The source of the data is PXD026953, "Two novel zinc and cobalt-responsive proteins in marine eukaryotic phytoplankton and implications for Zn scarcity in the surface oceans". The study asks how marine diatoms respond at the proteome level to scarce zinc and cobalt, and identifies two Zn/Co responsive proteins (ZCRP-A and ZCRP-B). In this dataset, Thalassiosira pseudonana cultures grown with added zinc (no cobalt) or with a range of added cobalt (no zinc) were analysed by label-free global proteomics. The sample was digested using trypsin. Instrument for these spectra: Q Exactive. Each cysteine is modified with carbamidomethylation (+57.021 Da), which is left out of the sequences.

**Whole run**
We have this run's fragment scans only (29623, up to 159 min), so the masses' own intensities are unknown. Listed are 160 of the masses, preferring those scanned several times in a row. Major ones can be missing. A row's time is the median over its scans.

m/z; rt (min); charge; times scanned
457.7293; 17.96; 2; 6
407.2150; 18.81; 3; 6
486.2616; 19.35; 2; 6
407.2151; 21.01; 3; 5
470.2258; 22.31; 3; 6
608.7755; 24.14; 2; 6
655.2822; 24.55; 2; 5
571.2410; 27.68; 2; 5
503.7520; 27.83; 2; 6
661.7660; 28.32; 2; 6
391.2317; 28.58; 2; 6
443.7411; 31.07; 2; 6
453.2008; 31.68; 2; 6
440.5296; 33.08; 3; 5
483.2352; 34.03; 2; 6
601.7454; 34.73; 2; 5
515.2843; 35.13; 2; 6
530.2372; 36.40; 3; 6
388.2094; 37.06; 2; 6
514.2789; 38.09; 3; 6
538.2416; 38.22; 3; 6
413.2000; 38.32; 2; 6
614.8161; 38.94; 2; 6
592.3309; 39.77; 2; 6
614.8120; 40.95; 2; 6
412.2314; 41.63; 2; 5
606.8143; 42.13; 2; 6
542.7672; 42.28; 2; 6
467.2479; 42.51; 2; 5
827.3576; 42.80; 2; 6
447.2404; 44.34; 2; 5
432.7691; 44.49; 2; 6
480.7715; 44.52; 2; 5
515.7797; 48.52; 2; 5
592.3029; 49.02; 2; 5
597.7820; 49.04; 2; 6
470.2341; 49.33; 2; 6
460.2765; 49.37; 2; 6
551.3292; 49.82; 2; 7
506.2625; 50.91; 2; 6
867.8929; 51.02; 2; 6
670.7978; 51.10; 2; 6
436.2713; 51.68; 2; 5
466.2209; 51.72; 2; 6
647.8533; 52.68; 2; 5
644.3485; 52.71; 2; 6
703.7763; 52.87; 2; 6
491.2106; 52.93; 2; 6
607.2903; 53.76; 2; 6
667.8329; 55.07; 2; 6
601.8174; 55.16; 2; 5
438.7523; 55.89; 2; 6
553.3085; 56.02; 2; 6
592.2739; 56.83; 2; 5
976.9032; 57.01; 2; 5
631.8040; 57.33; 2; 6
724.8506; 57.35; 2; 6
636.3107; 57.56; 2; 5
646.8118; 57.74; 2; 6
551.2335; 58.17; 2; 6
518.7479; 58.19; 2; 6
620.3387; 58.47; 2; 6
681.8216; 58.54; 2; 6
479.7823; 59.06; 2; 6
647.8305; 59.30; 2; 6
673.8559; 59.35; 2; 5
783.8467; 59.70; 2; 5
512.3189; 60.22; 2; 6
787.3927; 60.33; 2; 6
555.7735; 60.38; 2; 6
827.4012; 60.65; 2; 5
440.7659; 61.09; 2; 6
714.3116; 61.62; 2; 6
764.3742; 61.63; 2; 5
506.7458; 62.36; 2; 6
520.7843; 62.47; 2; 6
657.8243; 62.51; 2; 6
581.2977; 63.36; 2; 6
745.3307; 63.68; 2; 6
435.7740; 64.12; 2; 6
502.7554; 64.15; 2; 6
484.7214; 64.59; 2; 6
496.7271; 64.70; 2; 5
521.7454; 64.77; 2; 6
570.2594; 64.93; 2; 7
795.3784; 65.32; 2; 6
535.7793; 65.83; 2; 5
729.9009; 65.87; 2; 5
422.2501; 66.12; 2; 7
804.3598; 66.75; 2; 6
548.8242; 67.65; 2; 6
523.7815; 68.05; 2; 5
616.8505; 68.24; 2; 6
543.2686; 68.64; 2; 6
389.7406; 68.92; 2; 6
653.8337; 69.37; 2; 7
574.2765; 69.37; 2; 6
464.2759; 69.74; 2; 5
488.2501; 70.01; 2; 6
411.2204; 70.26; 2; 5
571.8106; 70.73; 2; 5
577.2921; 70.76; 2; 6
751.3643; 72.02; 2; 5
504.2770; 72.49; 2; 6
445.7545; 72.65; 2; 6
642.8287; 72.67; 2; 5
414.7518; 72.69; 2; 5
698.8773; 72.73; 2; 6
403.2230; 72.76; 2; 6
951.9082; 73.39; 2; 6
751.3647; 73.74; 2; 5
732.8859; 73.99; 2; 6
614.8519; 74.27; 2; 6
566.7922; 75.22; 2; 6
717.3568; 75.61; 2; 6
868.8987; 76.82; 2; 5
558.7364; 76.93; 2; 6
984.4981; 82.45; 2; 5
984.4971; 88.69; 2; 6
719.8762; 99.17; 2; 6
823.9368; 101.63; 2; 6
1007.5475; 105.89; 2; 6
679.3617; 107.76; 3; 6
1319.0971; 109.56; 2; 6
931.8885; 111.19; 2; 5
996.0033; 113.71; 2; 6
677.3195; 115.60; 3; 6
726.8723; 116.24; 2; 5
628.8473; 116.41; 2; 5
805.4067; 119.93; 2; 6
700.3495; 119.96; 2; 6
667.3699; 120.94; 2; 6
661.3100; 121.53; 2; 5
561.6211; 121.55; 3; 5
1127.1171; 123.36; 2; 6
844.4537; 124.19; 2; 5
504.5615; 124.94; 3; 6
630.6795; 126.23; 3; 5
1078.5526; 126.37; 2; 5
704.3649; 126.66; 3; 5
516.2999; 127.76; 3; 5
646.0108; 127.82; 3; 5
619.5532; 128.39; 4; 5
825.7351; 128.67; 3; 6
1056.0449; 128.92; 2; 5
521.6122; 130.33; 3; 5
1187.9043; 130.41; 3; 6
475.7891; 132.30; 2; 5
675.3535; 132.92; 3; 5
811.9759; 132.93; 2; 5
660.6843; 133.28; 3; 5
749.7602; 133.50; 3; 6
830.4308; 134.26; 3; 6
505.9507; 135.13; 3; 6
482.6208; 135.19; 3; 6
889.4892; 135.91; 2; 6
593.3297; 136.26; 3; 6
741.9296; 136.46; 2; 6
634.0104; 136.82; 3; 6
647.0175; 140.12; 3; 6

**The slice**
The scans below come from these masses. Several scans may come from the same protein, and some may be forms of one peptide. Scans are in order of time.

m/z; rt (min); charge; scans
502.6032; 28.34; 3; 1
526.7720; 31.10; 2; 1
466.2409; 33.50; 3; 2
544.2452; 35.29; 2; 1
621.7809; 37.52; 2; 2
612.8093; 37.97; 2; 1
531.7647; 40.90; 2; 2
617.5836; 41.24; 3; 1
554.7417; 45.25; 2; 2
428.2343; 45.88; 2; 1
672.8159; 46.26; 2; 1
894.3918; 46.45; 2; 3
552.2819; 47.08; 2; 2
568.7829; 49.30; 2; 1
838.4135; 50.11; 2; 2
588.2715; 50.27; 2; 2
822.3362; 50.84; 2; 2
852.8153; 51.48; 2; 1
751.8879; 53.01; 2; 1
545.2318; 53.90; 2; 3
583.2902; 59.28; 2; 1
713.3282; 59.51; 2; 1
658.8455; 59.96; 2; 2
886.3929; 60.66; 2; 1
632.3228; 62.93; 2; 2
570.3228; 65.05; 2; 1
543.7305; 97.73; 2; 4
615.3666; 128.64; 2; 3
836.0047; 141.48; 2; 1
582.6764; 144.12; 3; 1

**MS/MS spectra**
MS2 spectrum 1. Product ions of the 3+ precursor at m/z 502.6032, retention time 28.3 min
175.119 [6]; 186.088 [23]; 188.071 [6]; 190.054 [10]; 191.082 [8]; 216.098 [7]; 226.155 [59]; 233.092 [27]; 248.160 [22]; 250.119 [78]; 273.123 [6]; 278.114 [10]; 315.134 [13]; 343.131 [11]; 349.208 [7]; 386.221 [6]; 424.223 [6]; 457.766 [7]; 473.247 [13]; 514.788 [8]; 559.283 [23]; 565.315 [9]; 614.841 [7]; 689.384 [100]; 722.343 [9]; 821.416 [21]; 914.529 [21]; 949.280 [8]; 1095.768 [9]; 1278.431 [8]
Matches:
1. NYVTNPKPTAATTK - 99%
Fragment assignments: 216.098: internal TN; 226.155: internal PK; 248.160: y_2+; 250.119: a_2+; 278.114: b_2+; 349.208: y_3+; 457.766: y_9++; 514.788: y_10++; 565.315: y_11++; 614.841: y_12++; 689.384: y_7+; 914.529: y_9+

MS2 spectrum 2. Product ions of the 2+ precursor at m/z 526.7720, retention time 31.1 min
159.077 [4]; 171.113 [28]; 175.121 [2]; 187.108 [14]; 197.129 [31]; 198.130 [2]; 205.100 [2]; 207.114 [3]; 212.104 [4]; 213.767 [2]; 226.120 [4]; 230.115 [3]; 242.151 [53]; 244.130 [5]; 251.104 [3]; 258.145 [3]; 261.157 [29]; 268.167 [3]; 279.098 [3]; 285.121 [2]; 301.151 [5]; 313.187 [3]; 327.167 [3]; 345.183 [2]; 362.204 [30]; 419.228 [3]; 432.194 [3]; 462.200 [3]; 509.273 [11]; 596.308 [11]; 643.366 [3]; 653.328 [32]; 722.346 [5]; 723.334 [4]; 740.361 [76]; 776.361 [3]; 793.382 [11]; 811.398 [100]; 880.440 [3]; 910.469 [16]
Matches:
1. AAVASGSFTNK - 99%
Fragment assignments: 159.077: internal AS; 171.113: internal AV; 242.151: b_3+; 244.130: y_2-NH3+; 258.145: internal VAS; 261.157: y_2+; 313.187: b_4+; 327.167: y_6++; 362.204: y_3+; 509.273: y_4+; 596.308: y_5+; 653.328: y_6+; 722.346: y_7-H2O+; 723.334: y_7-NH3+; 740.361: y_7+; 793.382: y_8-H2O+; 811.398: y_8+; 910.469: y_9+

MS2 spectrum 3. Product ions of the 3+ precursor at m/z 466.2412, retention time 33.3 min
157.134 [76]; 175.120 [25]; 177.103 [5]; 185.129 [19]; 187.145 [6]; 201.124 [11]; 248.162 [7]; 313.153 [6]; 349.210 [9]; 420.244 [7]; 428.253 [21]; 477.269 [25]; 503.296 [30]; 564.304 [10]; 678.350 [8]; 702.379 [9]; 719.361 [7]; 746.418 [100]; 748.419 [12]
Matches:
1. KIEGFGSNSGATTK - 99%
Fragment assignments: 248.162: y_2+; 349.210: y_3+; 420.244: y_4+; 428.253: b_4+; 477.269: y_5+; 564.304: y_6+; 678.350: y_7+

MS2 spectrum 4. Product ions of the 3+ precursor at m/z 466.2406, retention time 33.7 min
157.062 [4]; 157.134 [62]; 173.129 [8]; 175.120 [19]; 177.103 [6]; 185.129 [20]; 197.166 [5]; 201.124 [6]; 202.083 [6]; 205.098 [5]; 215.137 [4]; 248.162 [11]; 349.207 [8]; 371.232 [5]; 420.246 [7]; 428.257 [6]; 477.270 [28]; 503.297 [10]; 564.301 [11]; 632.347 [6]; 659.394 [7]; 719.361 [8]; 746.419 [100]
The same precursor as scan 3 and at about the same time. The peaks in common include that scan's b_4+, y_2+, y_3+, y_4+, y_5+ and y_6+.
Matches:
1. KIEGFGSNSGATTK - 99%
Fragment assignments: 248.162: y_2+; 349.207: y_3+; 371.232: b_3+; 420.246: y_4+; 428.257: b_4+; 477.270: y_5+; 564.301: y_6+; 632.347: b_6+; 719.361: b_7+

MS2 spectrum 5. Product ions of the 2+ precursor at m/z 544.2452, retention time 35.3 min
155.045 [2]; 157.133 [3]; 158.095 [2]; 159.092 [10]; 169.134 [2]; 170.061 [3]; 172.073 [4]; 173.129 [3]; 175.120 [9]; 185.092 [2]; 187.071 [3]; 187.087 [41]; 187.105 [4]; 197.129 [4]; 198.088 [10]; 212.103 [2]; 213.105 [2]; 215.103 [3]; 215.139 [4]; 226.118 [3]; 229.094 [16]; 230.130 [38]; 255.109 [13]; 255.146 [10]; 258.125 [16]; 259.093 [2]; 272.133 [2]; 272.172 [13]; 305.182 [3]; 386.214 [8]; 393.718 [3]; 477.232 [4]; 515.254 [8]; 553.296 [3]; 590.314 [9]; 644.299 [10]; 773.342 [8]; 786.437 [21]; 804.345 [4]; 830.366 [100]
Matches:
1. AWGEEENPR - 99%
Fragment assignments: 158.095: y_1-NH3+; 159.092: Imm-W; 175.120: y_1+; 187.071: internal GE; 212.103: internal NP; 230.130: a_2+; 255.146: y_2-NH3+; 258.125: b_2+; 259.093: internal EE; 272.172: y_2+; 386.214: y_3+; 515.254: y_4+; 644.299: y_5+; 773.342: y_6+; 830.366: y_7+

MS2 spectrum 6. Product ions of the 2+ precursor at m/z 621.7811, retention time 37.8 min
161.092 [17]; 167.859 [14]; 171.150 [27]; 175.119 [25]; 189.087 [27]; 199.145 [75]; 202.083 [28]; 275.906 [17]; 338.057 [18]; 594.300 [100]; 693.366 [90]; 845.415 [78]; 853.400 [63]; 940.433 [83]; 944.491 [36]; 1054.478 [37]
Matches:
1. TSNSCVNSAFR - 99%
Fragment assignments: 161.092: a_2+; 175.119: y_1+; 189.087: b_2+; 202.083: internal SN; 594.300: y_5+; 693.366: y_6+; 853.400: y_7+; 940.433: y_8+; 1054.478: y_9+

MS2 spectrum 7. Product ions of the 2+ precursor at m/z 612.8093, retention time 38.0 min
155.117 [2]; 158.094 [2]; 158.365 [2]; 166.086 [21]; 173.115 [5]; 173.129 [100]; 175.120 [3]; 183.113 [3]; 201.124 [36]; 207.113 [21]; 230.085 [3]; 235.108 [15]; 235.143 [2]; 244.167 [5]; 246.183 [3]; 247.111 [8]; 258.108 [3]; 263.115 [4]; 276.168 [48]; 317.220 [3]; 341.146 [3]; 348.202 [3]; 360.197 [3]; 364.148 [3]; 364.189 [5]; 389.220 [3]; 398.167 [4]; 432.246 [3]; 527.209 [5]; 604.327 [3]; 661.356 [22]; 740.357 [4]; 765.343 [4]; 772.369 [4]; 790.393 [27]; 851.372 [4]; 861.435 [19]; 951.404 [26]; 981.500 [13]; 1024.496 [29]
Matches:
1. TVYAEGTADAVK - 99%
Fragment assignments: 173.129: a_2+; 183.113: b_2-H2O+; 201.124: b_2+; 207.113: internal YA-CO; 235.108: internal YA; 246.183: y_2+; 258.108: internal AEG; 317.220: y_3+; 364.189: b_3+; 432.246: y_4+; 604.327: y_6+; 661.356: y_7+; 790.393: y_8+; 861.435: y_9+; 1024.496: y_10+

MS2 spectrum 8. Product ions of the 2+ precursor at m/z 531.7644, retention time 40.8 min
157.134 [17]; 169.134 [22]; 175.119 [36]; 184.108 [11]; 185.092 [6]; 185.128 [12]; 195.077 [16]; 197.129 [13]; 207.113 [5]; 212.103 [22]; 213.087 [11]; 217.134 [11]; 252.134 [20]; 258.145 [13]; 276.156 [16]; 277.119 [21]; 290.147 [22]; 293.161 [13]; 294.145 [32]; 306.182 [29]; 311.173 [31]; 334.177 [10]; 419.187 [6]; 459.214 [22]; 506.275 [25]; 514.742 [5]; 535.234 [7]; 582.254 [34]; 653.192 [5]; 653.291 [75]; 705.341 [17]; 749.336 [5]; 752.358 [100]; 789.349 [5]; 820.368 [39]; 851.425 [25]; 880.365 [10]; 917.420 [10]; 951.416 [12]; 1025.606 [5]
Matches:
1. NPVVAYEDR - 99%
Fragment assignments: 169.134: internal PV-CO; 175.119: y_1+; 184.108: a_2+; 195.077: b_2-NH3+; 197.129: internal PV; 212.103: b_2+; 290.147: y_2+; 293.161: b_3-H2O+; 294.145: b_3-NH3+; 311.173: b_3+; 334.177: internal VAY; 419.187: y_3+; 582.254: y_4+; 653.291: y_5+; 752.358: y_6+; 851.425: y_7+

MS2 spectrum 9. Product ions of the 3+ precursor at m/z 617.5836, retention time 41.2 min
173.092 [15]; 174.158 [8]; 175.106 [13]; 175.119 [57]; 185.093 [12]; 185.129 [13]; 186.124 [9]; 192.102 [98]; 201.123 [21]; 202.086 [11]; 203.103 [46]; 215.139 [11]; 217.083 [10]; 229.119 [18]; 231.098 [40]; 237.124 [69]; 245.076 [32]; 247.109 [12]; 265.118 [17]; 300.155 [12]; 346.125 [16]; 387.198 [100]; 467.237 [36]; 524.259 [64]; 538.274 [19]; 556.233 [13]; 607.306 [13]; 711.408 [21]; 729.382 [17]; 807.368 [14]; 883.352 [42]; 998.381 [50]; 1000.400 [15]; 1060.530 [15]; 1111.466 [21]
Matches:
1. YTTEDELDDEDHPDR at M+1 - 99%
Fragment assignments: 175.106: internal TT-CO; 175.119: y_1+; 185.093: internal TT-H2O; 201.123: internal LD-CO; 203.103: internal TT; 217.083: internal ED-CO; 229.119: internal LD; 231.098: internal TE; 237.124: a_2+; 245.076: internal ED; 247.109: b_2-H2O+; 265.118: b_2+; 346.125: internal TED; 387.198: y_3+; 524.259: y_4+; 556.233: y_9++; 883.352: y_7+; 998.381: y_8+; 1111.466: y_9+

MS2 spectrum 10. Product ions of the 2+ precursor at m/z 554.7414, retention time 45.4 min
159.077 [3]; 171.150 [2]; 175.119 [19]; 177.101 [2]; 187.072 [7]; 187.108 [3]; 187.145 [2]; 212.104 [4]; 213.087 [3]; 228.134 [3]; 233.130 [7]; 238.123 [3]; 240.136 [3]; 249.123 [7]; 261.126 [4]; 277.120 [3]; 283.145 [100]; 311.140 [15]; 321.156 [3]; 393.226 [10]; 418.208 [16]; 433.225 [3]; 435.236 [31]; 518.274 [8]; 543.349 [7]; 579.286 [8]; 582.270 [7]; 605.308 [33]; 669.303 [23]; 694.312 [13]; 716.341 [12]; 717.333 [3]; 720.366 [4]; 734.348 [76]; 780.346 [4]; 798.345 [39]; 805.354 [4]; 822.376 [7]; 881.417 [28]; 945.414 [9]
Matches:
1. YFESM[+15.9949]PYR - 99%
Fragment assignments: 175.119: y_1+; 233.130: internal PY-CO; 249.123: internal FE-CO; 261.126: internal PY; 277.120: internal FE; 283.145: a_2+; 311.140: b_2+; 321.156: y_2-NH3+; 418.208: y_3-NH3+; 435.236: y_3+; 518.274: y_4-CH4SO+; 582.270: y_4+; 605.308: y_5-CH4SO+; 669.303: y_5+; 734.348: y_6-CH4SO+; 798.345: y_6+; 881.417: y_7-CH4SO+; 945.414: y_7+

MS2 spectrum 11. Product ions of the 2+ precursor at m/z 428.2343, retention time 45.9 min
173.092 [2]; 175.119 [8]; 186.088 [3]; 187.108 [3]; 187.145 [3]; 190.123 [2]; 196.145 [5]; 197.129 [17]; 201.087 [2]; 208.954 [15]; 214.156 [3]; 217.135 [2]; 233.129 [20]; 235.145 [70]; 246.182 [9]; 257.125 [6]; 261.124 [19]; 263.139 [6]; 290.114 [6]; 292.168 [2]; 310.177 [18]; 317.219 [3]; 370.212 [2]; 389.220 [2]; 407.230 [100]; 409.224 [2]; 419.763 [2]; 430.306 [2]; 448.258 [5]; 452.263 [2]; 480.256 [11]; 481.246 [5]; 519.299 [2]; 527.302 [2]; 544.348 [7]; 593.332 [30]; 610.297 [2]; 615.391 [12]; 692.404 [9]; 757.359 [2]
Matches:
1. YVSVPYK - 80%
Fragment assignments: 187.108: internal VS; 197.129: internal VP; 233.129: internal PY-CO; 235.145: a_2+; 261.124: internal PY; 263.139: b_2+; 292.168: y_2-H2O+; 310.177: y_2+; 389.220: y_3-H2O+; 407.230: y_3+; 593.332: y_5+; 692.404: y_6+

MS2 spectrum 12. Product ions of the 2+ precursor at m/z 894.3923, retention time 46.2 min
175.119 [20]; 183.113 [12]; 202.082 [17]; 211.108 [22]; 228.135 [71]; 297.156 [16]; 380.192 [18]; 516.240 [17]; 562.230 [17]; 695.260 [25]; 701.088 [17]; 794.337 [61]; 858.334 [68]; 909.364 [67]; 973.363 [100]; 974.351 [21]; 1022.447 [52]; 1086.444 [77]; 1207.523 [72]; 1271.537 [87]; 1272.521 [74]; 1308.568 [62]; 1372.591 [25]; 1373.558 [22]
Matches:
1. LNSTTGQIDYDEM[+15.9949]ER - 99%
Fragment assignments: 175.119: y_1+; 202.082: internal NS; 211.108: b_2-NH3+; 228.135: b_2+; 297.156: b_3-H2O+; 516.240: y_4-CH4SO+; 562.230: y_4-H2O+; 695.260: y_5+; 794.337: y_6-CH4SO+; 858.334: y_6+; 909.364: y_7-CH4SO+; 973.363: y_7+; 1022.447: y_8-CH4SO+; 1086.444: y_8+; 1207.523: y_10-CH4SO+; 1271.537: y_10+; 1308.568: y_11-CH4SO+; 1372.591: y_11+

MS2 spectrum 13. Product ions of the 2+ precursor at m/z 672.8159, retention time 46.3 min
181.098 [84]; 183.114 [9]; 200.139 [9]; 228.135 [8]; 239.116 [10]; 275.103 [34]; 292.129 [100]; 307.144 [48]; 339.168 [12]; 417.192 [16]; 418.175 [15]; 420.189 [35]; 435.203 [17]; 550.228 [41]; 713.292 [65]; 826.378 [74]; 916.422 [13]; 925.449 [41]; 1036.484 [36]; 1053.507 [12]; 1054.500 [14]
Matches:
1. YQQVLYDQCK - 99%
Fragment assignments: 200.139: internal QV-CO; 228.135: internal QV; 275.103: b_2-NH3+; 292.129: b_2+; 307.144: y_2+; 417.192: y_3-H2O+; 418.175: y_3-NH3+; 420.189: b_3+; 435.203: y_3+; 550.228: y_4+; 713.292: y_5+; 826.378: y_6+; 925.449: y_7+; 1036.484: y_8-NH3+; 1053.507: y_8+

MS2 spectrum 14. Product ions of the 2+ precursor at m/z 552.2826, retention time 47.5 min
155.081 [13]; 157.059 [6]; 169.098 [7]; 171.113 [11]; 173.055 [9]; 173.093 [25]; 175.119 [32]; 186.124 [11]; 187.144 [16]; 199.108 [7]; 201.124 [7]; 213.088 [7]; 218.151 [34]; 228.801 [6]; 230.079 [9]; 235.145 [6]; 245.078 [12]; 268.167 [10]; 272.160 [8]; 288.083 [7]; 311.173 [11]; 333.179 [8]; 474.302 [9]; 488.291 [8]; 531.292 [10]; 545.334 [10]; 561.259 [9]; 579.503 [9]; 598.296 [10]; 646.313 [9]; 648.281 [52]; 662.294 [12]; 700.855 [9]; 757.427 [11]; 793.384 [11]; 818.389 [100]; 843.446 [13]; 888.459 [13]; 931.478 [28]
Matches:
1. ATLGIDEADAK - 99%
Fragment assignments: 155.081: b_2-H2O+; 171.113: internal LG; 173.093: b_2+; 201.124: y_2-NH3+; 218.151: y_2+; 245.078: internal DE; 268.167: b_3-H2O+; 272.160: internal TLG; 333.179: y_3+; 648.281: y_6+; 818.389: y_8+; 931.478: y_9+

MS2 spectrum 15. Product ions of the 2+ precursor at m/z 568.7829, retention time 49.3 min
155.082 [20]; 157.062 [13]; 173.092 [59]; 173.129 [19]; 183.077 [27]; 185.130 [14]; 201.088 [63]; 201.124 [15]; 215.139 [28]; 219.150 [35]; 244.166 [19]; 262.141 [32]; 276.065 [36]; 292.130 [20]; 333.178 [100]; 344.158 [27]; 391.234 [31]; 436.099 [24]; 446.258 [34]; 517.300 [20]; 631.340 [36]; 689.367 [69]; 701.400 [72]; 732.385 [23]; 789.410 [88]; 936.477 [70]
Matches:
1. EAFGTNAIADK - 99%
Fragment assignments: 173.092: a_2+; 183.077: b_2-H2O+; 185.130: internal AI; 201.088: b_2+; 262.141: y_2+; 333.178: y_3+; 344.158: internal GTNA; 446.258: y_4+; 517.300: y_5+; 631.340: y_6+; 732.385: y_7+; 789.410: y_8+; 936.477: y_9+

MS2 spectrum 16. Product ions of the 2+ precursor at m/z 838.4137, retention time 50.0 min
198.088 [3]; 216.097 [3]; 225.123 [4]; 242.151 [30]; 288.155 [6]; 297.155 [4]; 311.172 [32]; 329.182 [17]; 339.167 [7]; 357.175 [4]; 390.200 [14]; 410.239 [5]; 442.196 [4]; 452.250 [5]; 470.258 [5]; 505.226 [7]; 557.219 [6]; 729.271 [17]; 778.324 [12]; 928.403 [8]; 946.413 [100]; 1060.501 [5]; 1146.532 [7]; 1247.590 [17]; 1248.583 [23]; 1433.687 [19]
Matches:
1. LQSVTSIPASGEDGDAK at M+1 - 99%
Fragment assignments: 198.088: internal QS-H2O; 216.097: internal QS; 225.123: b_2-NH3+; 242.151: b_2+; 288.155: internal SVT; 311.172: b_3-H2O+; 329.182: b_3+; 390.200: y_4+; 410.239: b_4-H2O+; 442.196: internal PASGE; 505.226: y_5+; 557.219: internal PASGED; 778.324: y_8+; 928.403: y_10-H2O+; 946.413: y_10+; 1146.532: y_12+; 1247.590: y_13+; 1248.583: y_13+ isotope; 1433.687: y_15+

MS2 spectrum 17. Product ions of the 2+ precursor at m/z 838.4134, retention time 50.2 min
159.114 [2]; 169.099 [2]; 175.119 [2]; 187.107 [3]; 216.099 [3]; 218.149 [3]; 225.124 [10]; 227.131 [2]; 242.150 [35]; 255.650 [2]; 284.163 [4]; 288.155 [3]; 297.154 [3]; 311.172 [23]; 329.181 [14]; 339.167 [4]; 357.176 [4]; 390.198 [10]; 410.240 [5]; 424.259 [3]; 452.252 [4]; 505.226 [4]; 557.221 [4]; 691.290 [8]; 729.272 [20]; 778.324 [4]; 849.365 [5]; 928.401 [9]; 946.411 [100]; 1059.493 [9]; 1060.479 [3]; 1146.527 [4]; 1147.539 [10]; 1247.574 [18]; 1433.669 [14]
Matches:
1. LQSVTSIPASGEDGDAK at M+1 - 99%
Fragment assignments: 159.114: internal SV-CO; 187.107: internal SV; 216.099: internal QS; 218.149: y_2+; 225.124: b_2-NH3+; 242.150: b_2+; 288.155: internal SVT; 311.172: b_3-H2O+; 329.181: b_3+; 390.198: y_4+; 410.240: b_4-H2O+; 505.226: y_5+; 557.221: internal PASGED; 691.290: y_7+; 778.324: y_8+; 849.365: y_9+; 928.401: y_10-H2O+; 946.411: y_10+; 1059.493: y_11+; 1146.527: y_12+; 1147.539: y_12+ isotope; 1247.574: y_13+; 1433.669: y_15+

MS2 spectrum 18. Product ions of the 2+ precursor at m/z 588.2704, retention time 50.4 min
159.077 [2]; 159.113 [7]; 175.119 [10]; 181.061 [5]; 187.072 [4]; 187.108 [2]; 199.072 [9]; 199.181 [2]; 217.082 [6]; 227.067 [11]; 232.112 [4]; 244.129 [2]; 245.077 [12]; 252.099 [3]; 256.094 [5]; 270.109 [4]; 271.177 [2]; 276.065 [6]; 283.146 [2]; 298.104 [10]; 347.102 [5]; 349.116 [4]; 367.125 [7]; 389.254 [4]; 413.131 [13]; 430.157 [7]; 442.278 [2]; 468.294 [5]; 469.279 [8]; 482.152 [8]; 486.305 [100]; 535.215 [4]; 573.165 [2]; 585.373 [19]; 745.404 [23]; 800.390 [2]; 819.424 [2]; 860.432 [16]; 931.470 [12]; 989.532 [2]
Matches:
1. EDADCVPTLR - 99%
Fragment assignments: 159.077: internal DA-CO; 175.119: y_1+; 187.072: internal DA; 217.082: a_2+; 227.067: b_2-H2O+; 245.077: b_2+; 271.177: y_2-NH3+; 276.065: internal DC; 298.104: b_3-H2O+; 347.102: internal ADC; 389.254: y_3+; 413.131: b_4-H2O+; 468.294: y_4-H2O+; 469.279: y_4-NH3+; 486.305: y_4+; 573.165: b_5-H2O+; 585.373: y_5+; 745.404: y_6+; 860.432: y_7+; 931.470: y_8+

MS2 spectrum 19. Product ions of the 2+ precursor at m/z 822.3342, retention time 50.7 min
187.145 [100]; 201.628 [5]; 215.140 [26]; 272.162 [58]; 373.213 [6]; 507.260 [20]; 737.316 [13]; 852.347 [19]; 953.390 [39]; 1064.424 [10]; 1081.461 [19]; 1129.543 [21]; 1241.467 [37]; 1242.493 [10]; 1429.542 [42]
Matches:
1. TIGMCQTDDDCSLK - 90%
Fragment assignments: 187.145: a_2+; 215.140: b_2+; 272.162: b_3+; 507.260: y_4+; 737.316: y_6+; 852.347: y_7+; 953.390: y_8+; 1064.424: y_9-NH3+; 1081.461: y_9+; 1429.542: y_12+

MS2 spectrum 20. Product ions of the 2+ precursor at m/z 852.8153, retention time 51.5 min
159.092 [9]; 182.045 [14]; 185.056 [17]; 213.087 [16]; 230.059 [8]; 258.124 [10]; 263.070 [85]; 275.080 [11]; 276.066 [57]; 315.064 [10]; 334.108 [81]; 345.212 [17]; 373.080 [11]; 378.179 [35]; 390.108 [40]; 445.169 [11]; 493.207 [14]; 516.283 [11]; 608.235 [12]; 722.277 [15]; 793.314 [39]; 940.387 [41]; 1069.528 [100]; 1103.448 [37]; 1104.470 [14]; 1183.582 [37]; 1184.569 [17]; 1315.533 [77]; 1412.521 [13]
Matches:
1. CDNPDYFANDDCAK - 99%
Fragment assignments: 213.087: internal PD; 276.066: b_2+; 373.080: b_3-NH3+; 378.179: y_3+; 390.108: b_3+; 493.207: y_4+; 608.235: y_5+; 722.277: y_6+; 793.314: y_7+; 940.387: y_8+; 1103.448: y_9+; 1315.533: y_11+

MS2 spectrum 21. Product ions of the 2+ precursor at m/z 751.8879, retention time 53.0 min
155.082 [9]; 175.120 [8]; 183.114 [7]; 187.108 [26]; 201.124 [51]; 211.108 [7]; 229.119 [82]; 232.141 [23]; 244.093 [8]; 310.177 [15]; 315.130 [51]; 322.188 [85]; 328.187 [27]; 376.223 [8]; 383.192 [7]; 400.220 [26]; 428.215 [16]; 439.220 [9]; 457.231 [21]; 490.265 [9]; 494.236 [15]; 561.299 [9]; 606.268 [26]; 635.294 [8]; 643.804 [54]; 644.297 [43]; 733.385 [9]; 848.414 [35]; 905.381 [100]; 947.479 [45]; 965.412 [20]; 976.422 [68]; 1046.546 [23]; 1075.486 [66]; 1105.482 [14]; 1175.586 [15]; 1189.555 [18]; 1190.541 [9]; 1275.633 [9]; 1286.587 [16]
Matches:
1. EVVEVVDTAANTQK - 99%
Fragment assignments: 201.124: a_2+; 211.108: b_2-H2O+; 229.119: b_2+; 310.177: b_3-H2O+; 328.187: b_3+; 376.223: y_3+; 439.220: b_4-H2O+; 457.231: b_4+; 490.265: y_4+; 561.299: y_5+; 733.385: y_7+; 848.414: y_8+; 947.479: y_9+; 1046.546: y_10+; 1175.586: y_11+
Likely also present: AGADIVAPSDMQDGR (2+), giving 175.120: y_1+; 232.141: y_2+; 315.130: b_4+; 428.215: b_5+; 606.268: y_5+; 905.381: y_8+; 976.422: y_9+; 1075.486: y_10+

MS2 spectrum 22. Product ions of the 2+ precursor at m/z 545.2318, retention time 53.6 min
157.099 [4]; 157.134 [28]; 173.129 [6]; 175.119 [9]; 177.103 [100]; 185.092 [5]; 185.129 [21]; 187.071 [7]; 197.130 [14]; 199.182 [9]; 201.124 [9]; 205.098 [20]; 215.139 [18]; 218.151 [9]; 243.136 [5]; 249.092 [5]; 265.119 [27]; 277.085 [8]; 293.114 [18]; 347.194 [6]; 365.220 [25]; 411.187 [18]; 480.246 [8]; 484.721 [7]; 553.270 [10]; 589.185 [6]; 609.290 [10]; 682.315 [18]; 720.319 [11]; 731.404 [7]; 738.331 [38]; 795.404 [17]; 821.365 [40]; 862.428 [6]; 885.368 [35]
Matches:
1. GFM[+15.9949]EEDFAK - 99%
Fragment assignments: 177.103: a_2+; 201.124: y_2-NH3+; 205.098: b_2+; 218.151: y_2+; 249.092: internal M[+15.9949]E-CO; 277.085: internal M[+15.9949]E; 365.220: y_3+; 480.246: y_4+; 609.290: y_5+; 720.319: y_6-H2O+; 738.331: y_6+; 821.365: y_7-CH4SO+; 885.368: y_7+

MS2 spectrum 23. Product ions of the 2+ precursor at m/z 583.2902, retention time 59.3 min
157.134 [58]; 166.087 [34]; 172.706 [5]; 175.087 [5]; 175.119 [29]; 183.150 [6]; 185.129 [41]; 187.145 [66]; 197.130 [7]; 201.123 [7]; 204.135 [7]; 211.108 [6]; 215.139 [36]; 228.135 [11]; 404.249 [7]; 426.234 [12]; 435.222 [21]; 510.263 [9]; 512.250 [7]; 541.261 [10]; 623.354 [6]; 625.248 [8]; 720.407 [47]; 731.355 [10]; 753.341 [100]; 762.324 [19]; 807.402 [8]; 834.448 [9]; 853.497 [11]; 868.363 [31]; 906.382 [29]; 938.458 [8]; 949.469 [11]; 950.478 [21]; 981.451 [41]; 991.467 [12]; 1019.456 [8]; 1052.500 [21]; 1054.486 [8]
Matches: unassigned

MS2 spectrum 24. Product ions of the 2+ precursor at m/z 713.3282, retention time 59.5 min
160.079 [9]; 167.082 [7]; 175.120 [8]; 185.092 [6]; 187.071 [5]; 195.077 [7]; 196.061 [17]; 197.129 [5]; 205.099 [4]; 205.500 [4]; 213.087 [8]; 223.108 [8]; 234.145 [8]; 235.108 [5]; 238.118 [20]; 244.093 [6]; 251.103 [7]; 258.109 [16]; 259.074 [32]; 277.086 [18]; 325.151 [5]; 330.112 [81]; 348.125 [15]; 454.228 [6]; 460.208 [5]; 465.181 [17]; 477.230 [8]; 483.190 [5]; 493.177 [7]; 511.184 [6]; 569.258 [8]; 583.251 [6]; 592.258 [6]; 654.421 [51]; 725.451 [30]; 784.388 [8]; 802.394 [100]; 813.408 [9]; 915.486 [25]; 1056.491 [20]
Matches:
1. EM[+15.9949]AYIPLDQDSK - 99%
Fragment assignments: 213.087: b_2-CH4SO+; 234.145: y_2+; 235.108: internal AY; 244.093: internal DQ; 259.074: b_2-H2O+; 277.086: b_2+; 330.112: b_3-H2O+; 348.125: b_3+; 454.228: internal PLDQ; 460.208: y_4-NH3+; 477.230: y_4+; 483.190: a_4+; 493.177: b_4-H2O+; 511.184: b_4+; 569.258: internal PLDQD; 592.258: y_5+; 784.388: y_7-H2O+; 802.394: y_7+; 915.486: y_8+

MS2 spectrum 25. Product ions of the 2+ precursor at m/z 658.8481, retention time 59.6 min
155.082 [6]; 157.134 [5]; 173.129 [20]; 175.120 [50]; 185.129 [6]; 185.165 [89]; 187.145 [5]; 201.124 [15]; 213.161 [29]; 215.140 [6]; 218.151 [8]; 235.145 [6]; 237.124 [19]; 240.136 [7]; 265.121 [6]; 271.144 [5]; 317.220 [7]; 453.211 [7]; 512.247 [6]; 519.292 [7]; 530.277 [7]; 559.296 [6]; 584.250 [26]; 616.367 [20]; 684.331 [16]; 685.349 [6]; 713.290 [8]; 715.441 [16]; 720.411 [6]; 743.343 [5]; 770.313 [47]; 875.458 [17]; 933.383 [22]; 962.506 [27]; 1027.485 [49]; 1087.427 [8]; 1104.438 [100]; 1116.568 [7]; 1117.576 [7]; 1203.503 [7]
Matches:
1. VTGPSCVAEVVAK - 99%
Fragment assignments: 173.129: a_2+; 201.124: b_2+; 218.151: y_2+; 240.136: b_3-H2O+; 317.220: y_3+; 530.277: y_10++; 584.250: b_6-H2O+; 616.367: y_6+; 715.441: y_7+; 875.458: y_8+; 962.506: y_9+; 1116.568: y_11+; 1117.576: y_11+ isotope

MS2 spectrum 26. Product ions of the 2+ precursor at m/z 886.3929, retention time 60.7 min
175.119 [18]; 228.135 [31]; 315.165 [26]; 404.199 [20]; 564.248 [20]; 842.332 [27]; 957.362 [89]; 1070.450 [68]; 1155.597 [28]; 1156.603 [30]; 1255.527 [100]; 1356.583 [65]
Relative to scan 12, the neutral mass is about 16.00 Da lighter. Recurring here: that scan's b_2+ and y_1+. Moved by the same mass: scan 12's y_6+ to 842.332, y_7+ to 957.362, y_8+ to 1070.450, y_10+ to 1255.527, y_11+ to 1356.583.
Matches:
1. LNSTTGQIDYDEMER - 99%
Fragment assignments: 175.119: y_1+; 228.135: b_2+; 315.165: b_3+; 564.248: y_4+; 842.332: y_6+; 957.362: y_7+; 1070.450: y_8+; 1255.527: y_10+; 1356.583: y_11+

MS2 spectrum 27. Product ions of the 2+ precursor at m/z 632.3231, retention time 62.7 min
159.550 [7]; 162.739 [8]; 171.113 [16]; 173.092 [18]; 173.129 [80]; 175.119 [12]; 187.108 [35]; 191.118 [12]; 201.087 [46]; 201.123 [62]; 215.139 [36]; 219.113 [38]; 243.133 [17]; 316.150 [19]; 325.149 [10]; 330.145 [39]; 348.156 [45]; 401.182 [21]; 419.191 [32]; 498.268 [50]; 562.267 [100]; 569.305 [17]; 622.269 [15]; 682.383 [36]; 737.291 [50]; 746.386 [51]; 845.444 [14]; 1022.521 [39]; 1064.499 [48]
Matches:
1. EAFAVIAPNM[+15.9949]GK - 90%
Fragment assignments: 171.113: internal AV; 173.092: a_2+; 187.108: y_2-NH3+; 191.118: internal AF-CO; 201.087: b_2+; 219.113: internal AF; 330.145: b_3-H2O+; 348.156: b_3+; 401.182: b_4-H2O+; 419.191: b_4+; 498.268: y_5-CH4SO+; 562.267: y_5+; 569.305: y_6-CH4SO+; 746.386: y_7+; 845.444: y_8+

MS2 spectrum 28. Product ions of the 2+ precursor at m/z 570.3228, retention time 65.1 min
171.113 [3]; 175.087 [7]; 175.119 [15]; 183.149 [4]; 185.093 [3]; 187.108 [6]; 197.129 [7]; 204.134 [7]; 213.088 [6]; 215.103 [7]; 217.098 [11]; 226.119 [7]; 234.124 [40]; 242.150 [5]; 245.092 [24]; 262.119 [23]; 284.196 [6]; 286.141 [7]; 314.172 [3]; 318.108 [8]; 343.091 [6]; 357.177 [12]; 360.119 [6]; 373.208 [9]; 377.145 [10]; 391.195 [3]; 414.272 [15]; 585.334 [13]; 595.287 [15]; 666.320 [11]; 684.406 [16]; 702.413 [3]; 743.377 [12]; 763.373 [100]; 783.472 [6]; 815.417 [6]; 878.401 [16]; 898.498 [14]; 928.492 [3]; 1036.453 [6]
Matches:
1. AAVDVVGNPLGK - 99%
Fragment assignments: 187.108: y_2-NH3+; 204.134: y_2+; 242.150: b_3+; 357.177: b_4+; 414.272: y_4+; 585.334: y_6+; 684.406: y_7+; 783.472: y_8+; 898.498: y_9+

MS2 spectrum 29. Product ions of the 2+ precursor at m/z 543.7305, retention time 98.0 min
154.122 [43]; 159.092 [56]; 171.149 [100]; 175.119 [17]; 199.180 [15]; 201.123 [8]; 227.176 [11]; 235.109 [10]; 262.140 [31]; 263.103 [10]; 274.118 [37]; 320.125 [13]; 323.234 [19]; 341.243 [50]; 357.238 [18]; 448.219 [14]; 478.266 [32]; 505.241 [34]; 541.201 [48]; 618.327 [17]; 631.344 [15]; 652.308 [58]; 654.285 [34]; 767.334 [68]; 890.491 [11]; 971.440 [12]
Matches: unidentified

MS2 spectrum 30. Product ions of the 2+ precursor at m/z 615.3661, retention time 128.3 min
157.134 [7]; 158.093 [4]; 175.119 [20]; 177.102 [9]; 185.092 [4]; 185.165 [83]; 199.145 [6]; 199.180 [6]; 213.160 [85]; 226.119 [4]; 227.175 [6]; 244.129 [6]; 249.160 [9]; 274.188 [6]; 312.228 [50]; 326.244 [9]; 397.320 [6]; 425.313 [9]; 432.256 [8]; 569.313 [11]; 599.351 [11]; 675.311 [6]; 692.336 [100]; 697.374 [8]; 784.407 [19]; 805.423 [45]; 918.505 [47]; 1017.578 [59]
Matches:
1. IVVILPSFGER - 70%
2. IVVIIPSFGER - 25%
Mass alone cannot separate the I and L versions.
Fragment assignments, taking the likeliest candidate: 158.093: y_1-NH3+; 175.119: y_1+; 185.092: internal PS; 185.165: a_2+; 199.145: internal VV; 199.180: internal IL-CO; 213.160: b_2+; 227.175: internal IL; 312.228: b_3+; 326.244: internal VIL; 397.320: a_4+; 425.313: b_4+; 675.311: y_6-NH3+; 692.336: y_6+; 805.423: y_7+; 918.505: y_8+; 1017.578: y_9+

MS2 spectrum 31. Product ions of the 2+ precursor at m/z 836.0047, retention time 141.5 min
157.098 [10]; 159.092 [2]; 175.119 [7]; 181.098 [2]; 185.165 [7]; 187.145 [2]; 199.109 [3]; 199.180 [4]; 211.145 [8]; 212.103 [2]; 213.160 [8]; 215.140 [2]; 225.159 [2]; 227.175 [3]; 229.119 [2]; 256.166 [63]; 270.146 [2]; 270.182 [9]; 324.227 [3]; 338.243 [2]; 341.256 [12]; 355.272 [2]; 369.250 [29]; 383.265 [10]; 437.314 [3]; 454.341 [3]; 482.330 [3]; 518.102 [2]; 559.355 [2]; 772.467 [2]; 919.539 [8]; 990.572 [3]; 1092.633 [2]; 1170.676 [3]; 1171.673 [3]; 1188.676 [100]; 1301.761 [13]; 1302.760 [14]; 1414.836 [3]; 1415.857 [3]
Matches:
1. GVVILPTAFVNTVALR at M+1 - 99%
Fragment assignments: 157.098: b_2+; 175.119: y_1+; 181.098: internal PT-H2O; 185.165: internal VI-CO; 199.109: internal PT; 199.180: internal IL-CO; 211.145: internal LP; 213.160: internal VI; 227.175: internal IL; 256.166: b_3+; 270.146: internal PTA; 324.227: internal ILP; 341.256: a_4+; 369.250: b_4+; 454.341: a_5+; 482.330: b_5+; 559.355: y_5+; 772.467: y_7+; 919.539: y_8+; 990.572: y_9+; 1170.676: y_11-H2O+; 1171.673: y_11-H2O+ isotope; 1188.676: y_11+; 1301.761: y_12+; 1302.760: y_12+ isotope; 1414.836: y_13+

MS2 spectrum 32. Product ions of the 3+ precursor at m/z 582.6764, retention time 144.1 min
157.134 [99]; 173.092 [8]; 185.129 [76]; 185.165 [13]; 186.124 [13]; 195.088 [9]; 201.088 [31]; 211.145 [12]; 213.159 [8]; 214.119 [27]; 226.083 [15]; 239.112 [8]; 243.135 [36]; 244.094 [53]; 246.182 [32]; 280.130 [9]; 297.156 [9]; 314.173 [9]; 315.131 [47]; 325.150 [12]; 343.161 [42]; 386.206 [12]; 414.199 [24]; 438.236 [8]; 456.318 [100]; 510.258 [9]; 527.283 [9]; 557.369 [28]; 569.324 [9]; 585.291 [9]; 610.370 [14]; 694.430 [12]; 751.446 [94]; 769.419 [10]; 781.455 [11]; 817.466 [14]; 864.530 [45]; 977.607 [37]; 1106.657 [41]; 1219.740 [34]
Matches:
1. IAENVLELIGHTPLVK - 99%
Fragment assignments: 157.134: a_2+; 173.092: internal AE-CO; 185.129: b_2+; 185.165: internal VL-CO; 186.124: internal NV-CO; 195.088: internal GH; 201.088: internal AE; 211.145: internal PL; 213.159: internal VL; 214.119: internal NV; 226.083: internal EN-H2O; 239.112: internal HT; 243.135: internal LE; 244.094: internal EN; 246.182: y_2+; 314.173: b_3+; 315.131: internal AEN; 325.150: internal ENV-H2O; 343.161: internal ENV; 414.199: internal AENV; 456.318: y_4+; 510.258: b_5-NH3+; 527.283: b_5+; 557.369: y_5+; 610.370: y_11++; 694.430: y_6+; 751.446: y_7+; 769.419: b_7+; 781.455: y_14++; 864.530: y_8+; 977.607: y_9+; 1106.657: y_10+; 1219.740: y_11+

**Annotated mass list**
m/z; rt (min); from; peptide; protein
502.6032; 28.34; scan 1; NYVTNPKPTAATTK; FAD-binding domain-containing protein (B8C2G9)
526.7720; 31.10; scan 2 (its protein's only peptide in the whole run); AAVASGSFTNK; Tpt4 (rests on one peptide)
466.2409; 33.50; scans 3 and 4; KIEGFGSNSGATTK; Peptidyl-prolyl cis-trans isomerase (B8C7H9)
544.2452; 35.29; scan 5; AWGEEENPR; Alkaline phosphatase (B8BQ67)
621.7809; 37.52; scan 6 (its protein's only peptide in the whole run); TSNSCVNSAFR; Plant heme peroxidase family profile domain-containing protein (B8BXD7) (rests on one peptide)
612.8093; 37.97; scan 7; TVYAEGTADAVK; 4-hydroxy-tetrahydrodipicolinate reductase (B8C5E0)
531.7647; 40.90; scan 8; NPVVAYEDR; Alkaline phosphatase (B8BQ67)
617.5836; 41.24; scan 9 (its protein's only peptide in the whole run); YTTEDELDDEDHPDR at M+1; Uncharacterized protein (B8BS77) (rests on one peptide)
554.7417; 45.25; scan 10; YFESM[+15.9949]PYR; Serine hydroxymethyltransferase (B5YLQ7)
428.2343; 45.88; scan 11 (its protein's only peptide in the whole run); YVSVPYK (uncertain); Bacterial Pleckstrin homology domain-containing protein (B8C6U0), if the peptide is right (rests on one peptide)
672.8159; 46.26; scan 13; YQQVLYDQCK; FAD-binding domain-containing protein (B8C2G9)
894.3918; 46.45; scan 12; LNSTTGQIDYDEM[+15.9949]ER; Serine hydroxymethyltransferase (B5YLQ7)
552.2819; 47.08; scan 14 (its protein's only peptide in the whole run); ATLGIDEADAK; Uncharacterized protein (B8BS77) (rests on one peptide)
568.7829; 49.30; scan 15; EAFGTNAIADK; P-type Ca(2+) transporter (B8CBH1)
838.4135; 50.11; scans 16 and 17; LQSVTSIPASGEDGDAK at M+1; FAD-binding domain-containing protein (B8C2G9)
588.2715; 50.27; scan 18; EDADCVPTLR; Uncharacterized protein (B5YN85)
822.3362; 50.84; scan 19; TIGMCQTDDDCSLK; Uncharacterized protein (B5YN85)
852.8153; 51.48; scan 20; CDNPDYFANDDCAK; Uncharacterized protein (B8CDN3)
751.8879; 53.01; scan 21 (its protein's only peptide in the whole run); EVVEVVDTAANTQK; ferredoxin--NADP(+) reductase (B8C0N7) (rests on one peptide)
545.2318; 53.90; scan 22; GFM[+15.9949]EEDFAK; Serine hydroxymethyltransferase (B5YLQ7)
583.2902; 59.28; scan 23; not assigned; -
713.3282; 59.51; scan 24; EM[+15.9949]AYIPLDQDSK; NTT1
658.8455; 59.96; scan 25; VTGPSCVAEVVAK; Cysteine synthase (B8BUL0)
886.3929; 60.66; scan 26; LNSTTGQIDYDEMER; Serine hydroxymethyltransferase (B5YLQ7)
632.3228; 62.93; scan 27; EAFAVIAPNM[+15.9949]GK; 4-hydroxy-tetrahydrodipicolinate reductase (B8C5E0)
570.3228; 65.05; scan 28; AAVDVVGNPLGK; NTT1
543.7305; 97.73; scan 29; not assigned; -
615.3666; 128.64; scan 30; IVVILPSFGER (I or L uncertain); Cysteine synthase (B8BUL0)
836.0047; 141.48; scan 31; GVVILPTAFVNTVALR at M+1; Uncharacterized protein (B8CDN3)
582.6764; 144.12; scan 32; IAENVLELIGHTPLVK; Cysteine synthase (B8BUL0)

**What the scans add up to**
- Scans 1, 13, 16 and 17: 3 peptides of FAD-binding domain-containing protein (THAPSDRAFT_22671, B8C2G9, Thalassiosira pseudonana). These scans cover residues 281-290, 302-318 and 346-359 of its 646 residues.
- Scans 5 and 8: 2 peptides of Alkaline phosphatase (THAPSDRAFT_260835, B8BQ67, Thalassiosira pseudonana). These scans cover residues 204-212 and 752-760 of its 956 residues.
- Scans 7 and 27: 2 peptides of 4-hydroxy-tetrahydrodipicolinate reductase (THAPSDRAFT_28544, B8C5E0, Thalassiosira pseudonana). These scans cover residues 140-151 and 262-273 of its 300 residues.
- Scans 9 and 14: 2 peptides of Uncharacterized protein (THAPSDRAFT_21043, B8BS77, Thalassiosira pseudonana). These scans cover residues 256-270 and 351-361 of its 1206 residues.
- Scans 10, 12, 22 and 26: 3 peptides of Serine hydroxymethyltransferase (THAPS_269942, B5YLQ7, Thalassiosira pseudonana). These scans cover residues 200-222 and 446-454 of its 531 residues.
- Scans 18 and 19: 2 peptides of Uncharacterized protein (THAPS_269258, B5YN85, Thalassiosira pseudonana). These scans cover residues 112-121 and 422-435 of its 551 residues.
- Scans 20 and 31: 2 peptides of Uncharacterized protein (THAPSDRAFT_42545, B8CDN3, Thalassiosira pseudonana). These scans cover residues 322-335 and 378-393 of its 513 residues.
- Scans 24 and 28: 2 peptides of ADP,ATP carrier protein (NTT1, B8C9I0, Thalassiosira pseudonana). These scans cover residues 482-493 and 498-509 of its 566 residues.
- Scans 25, 30 and 32: 3 peptides of Cysteine synthase (THAPSDRAFT_270338, B8BUL0, Thalassiosira pseudonana). These scans cover residues 47-62, 66-78 and 335-345 of its 365 residues.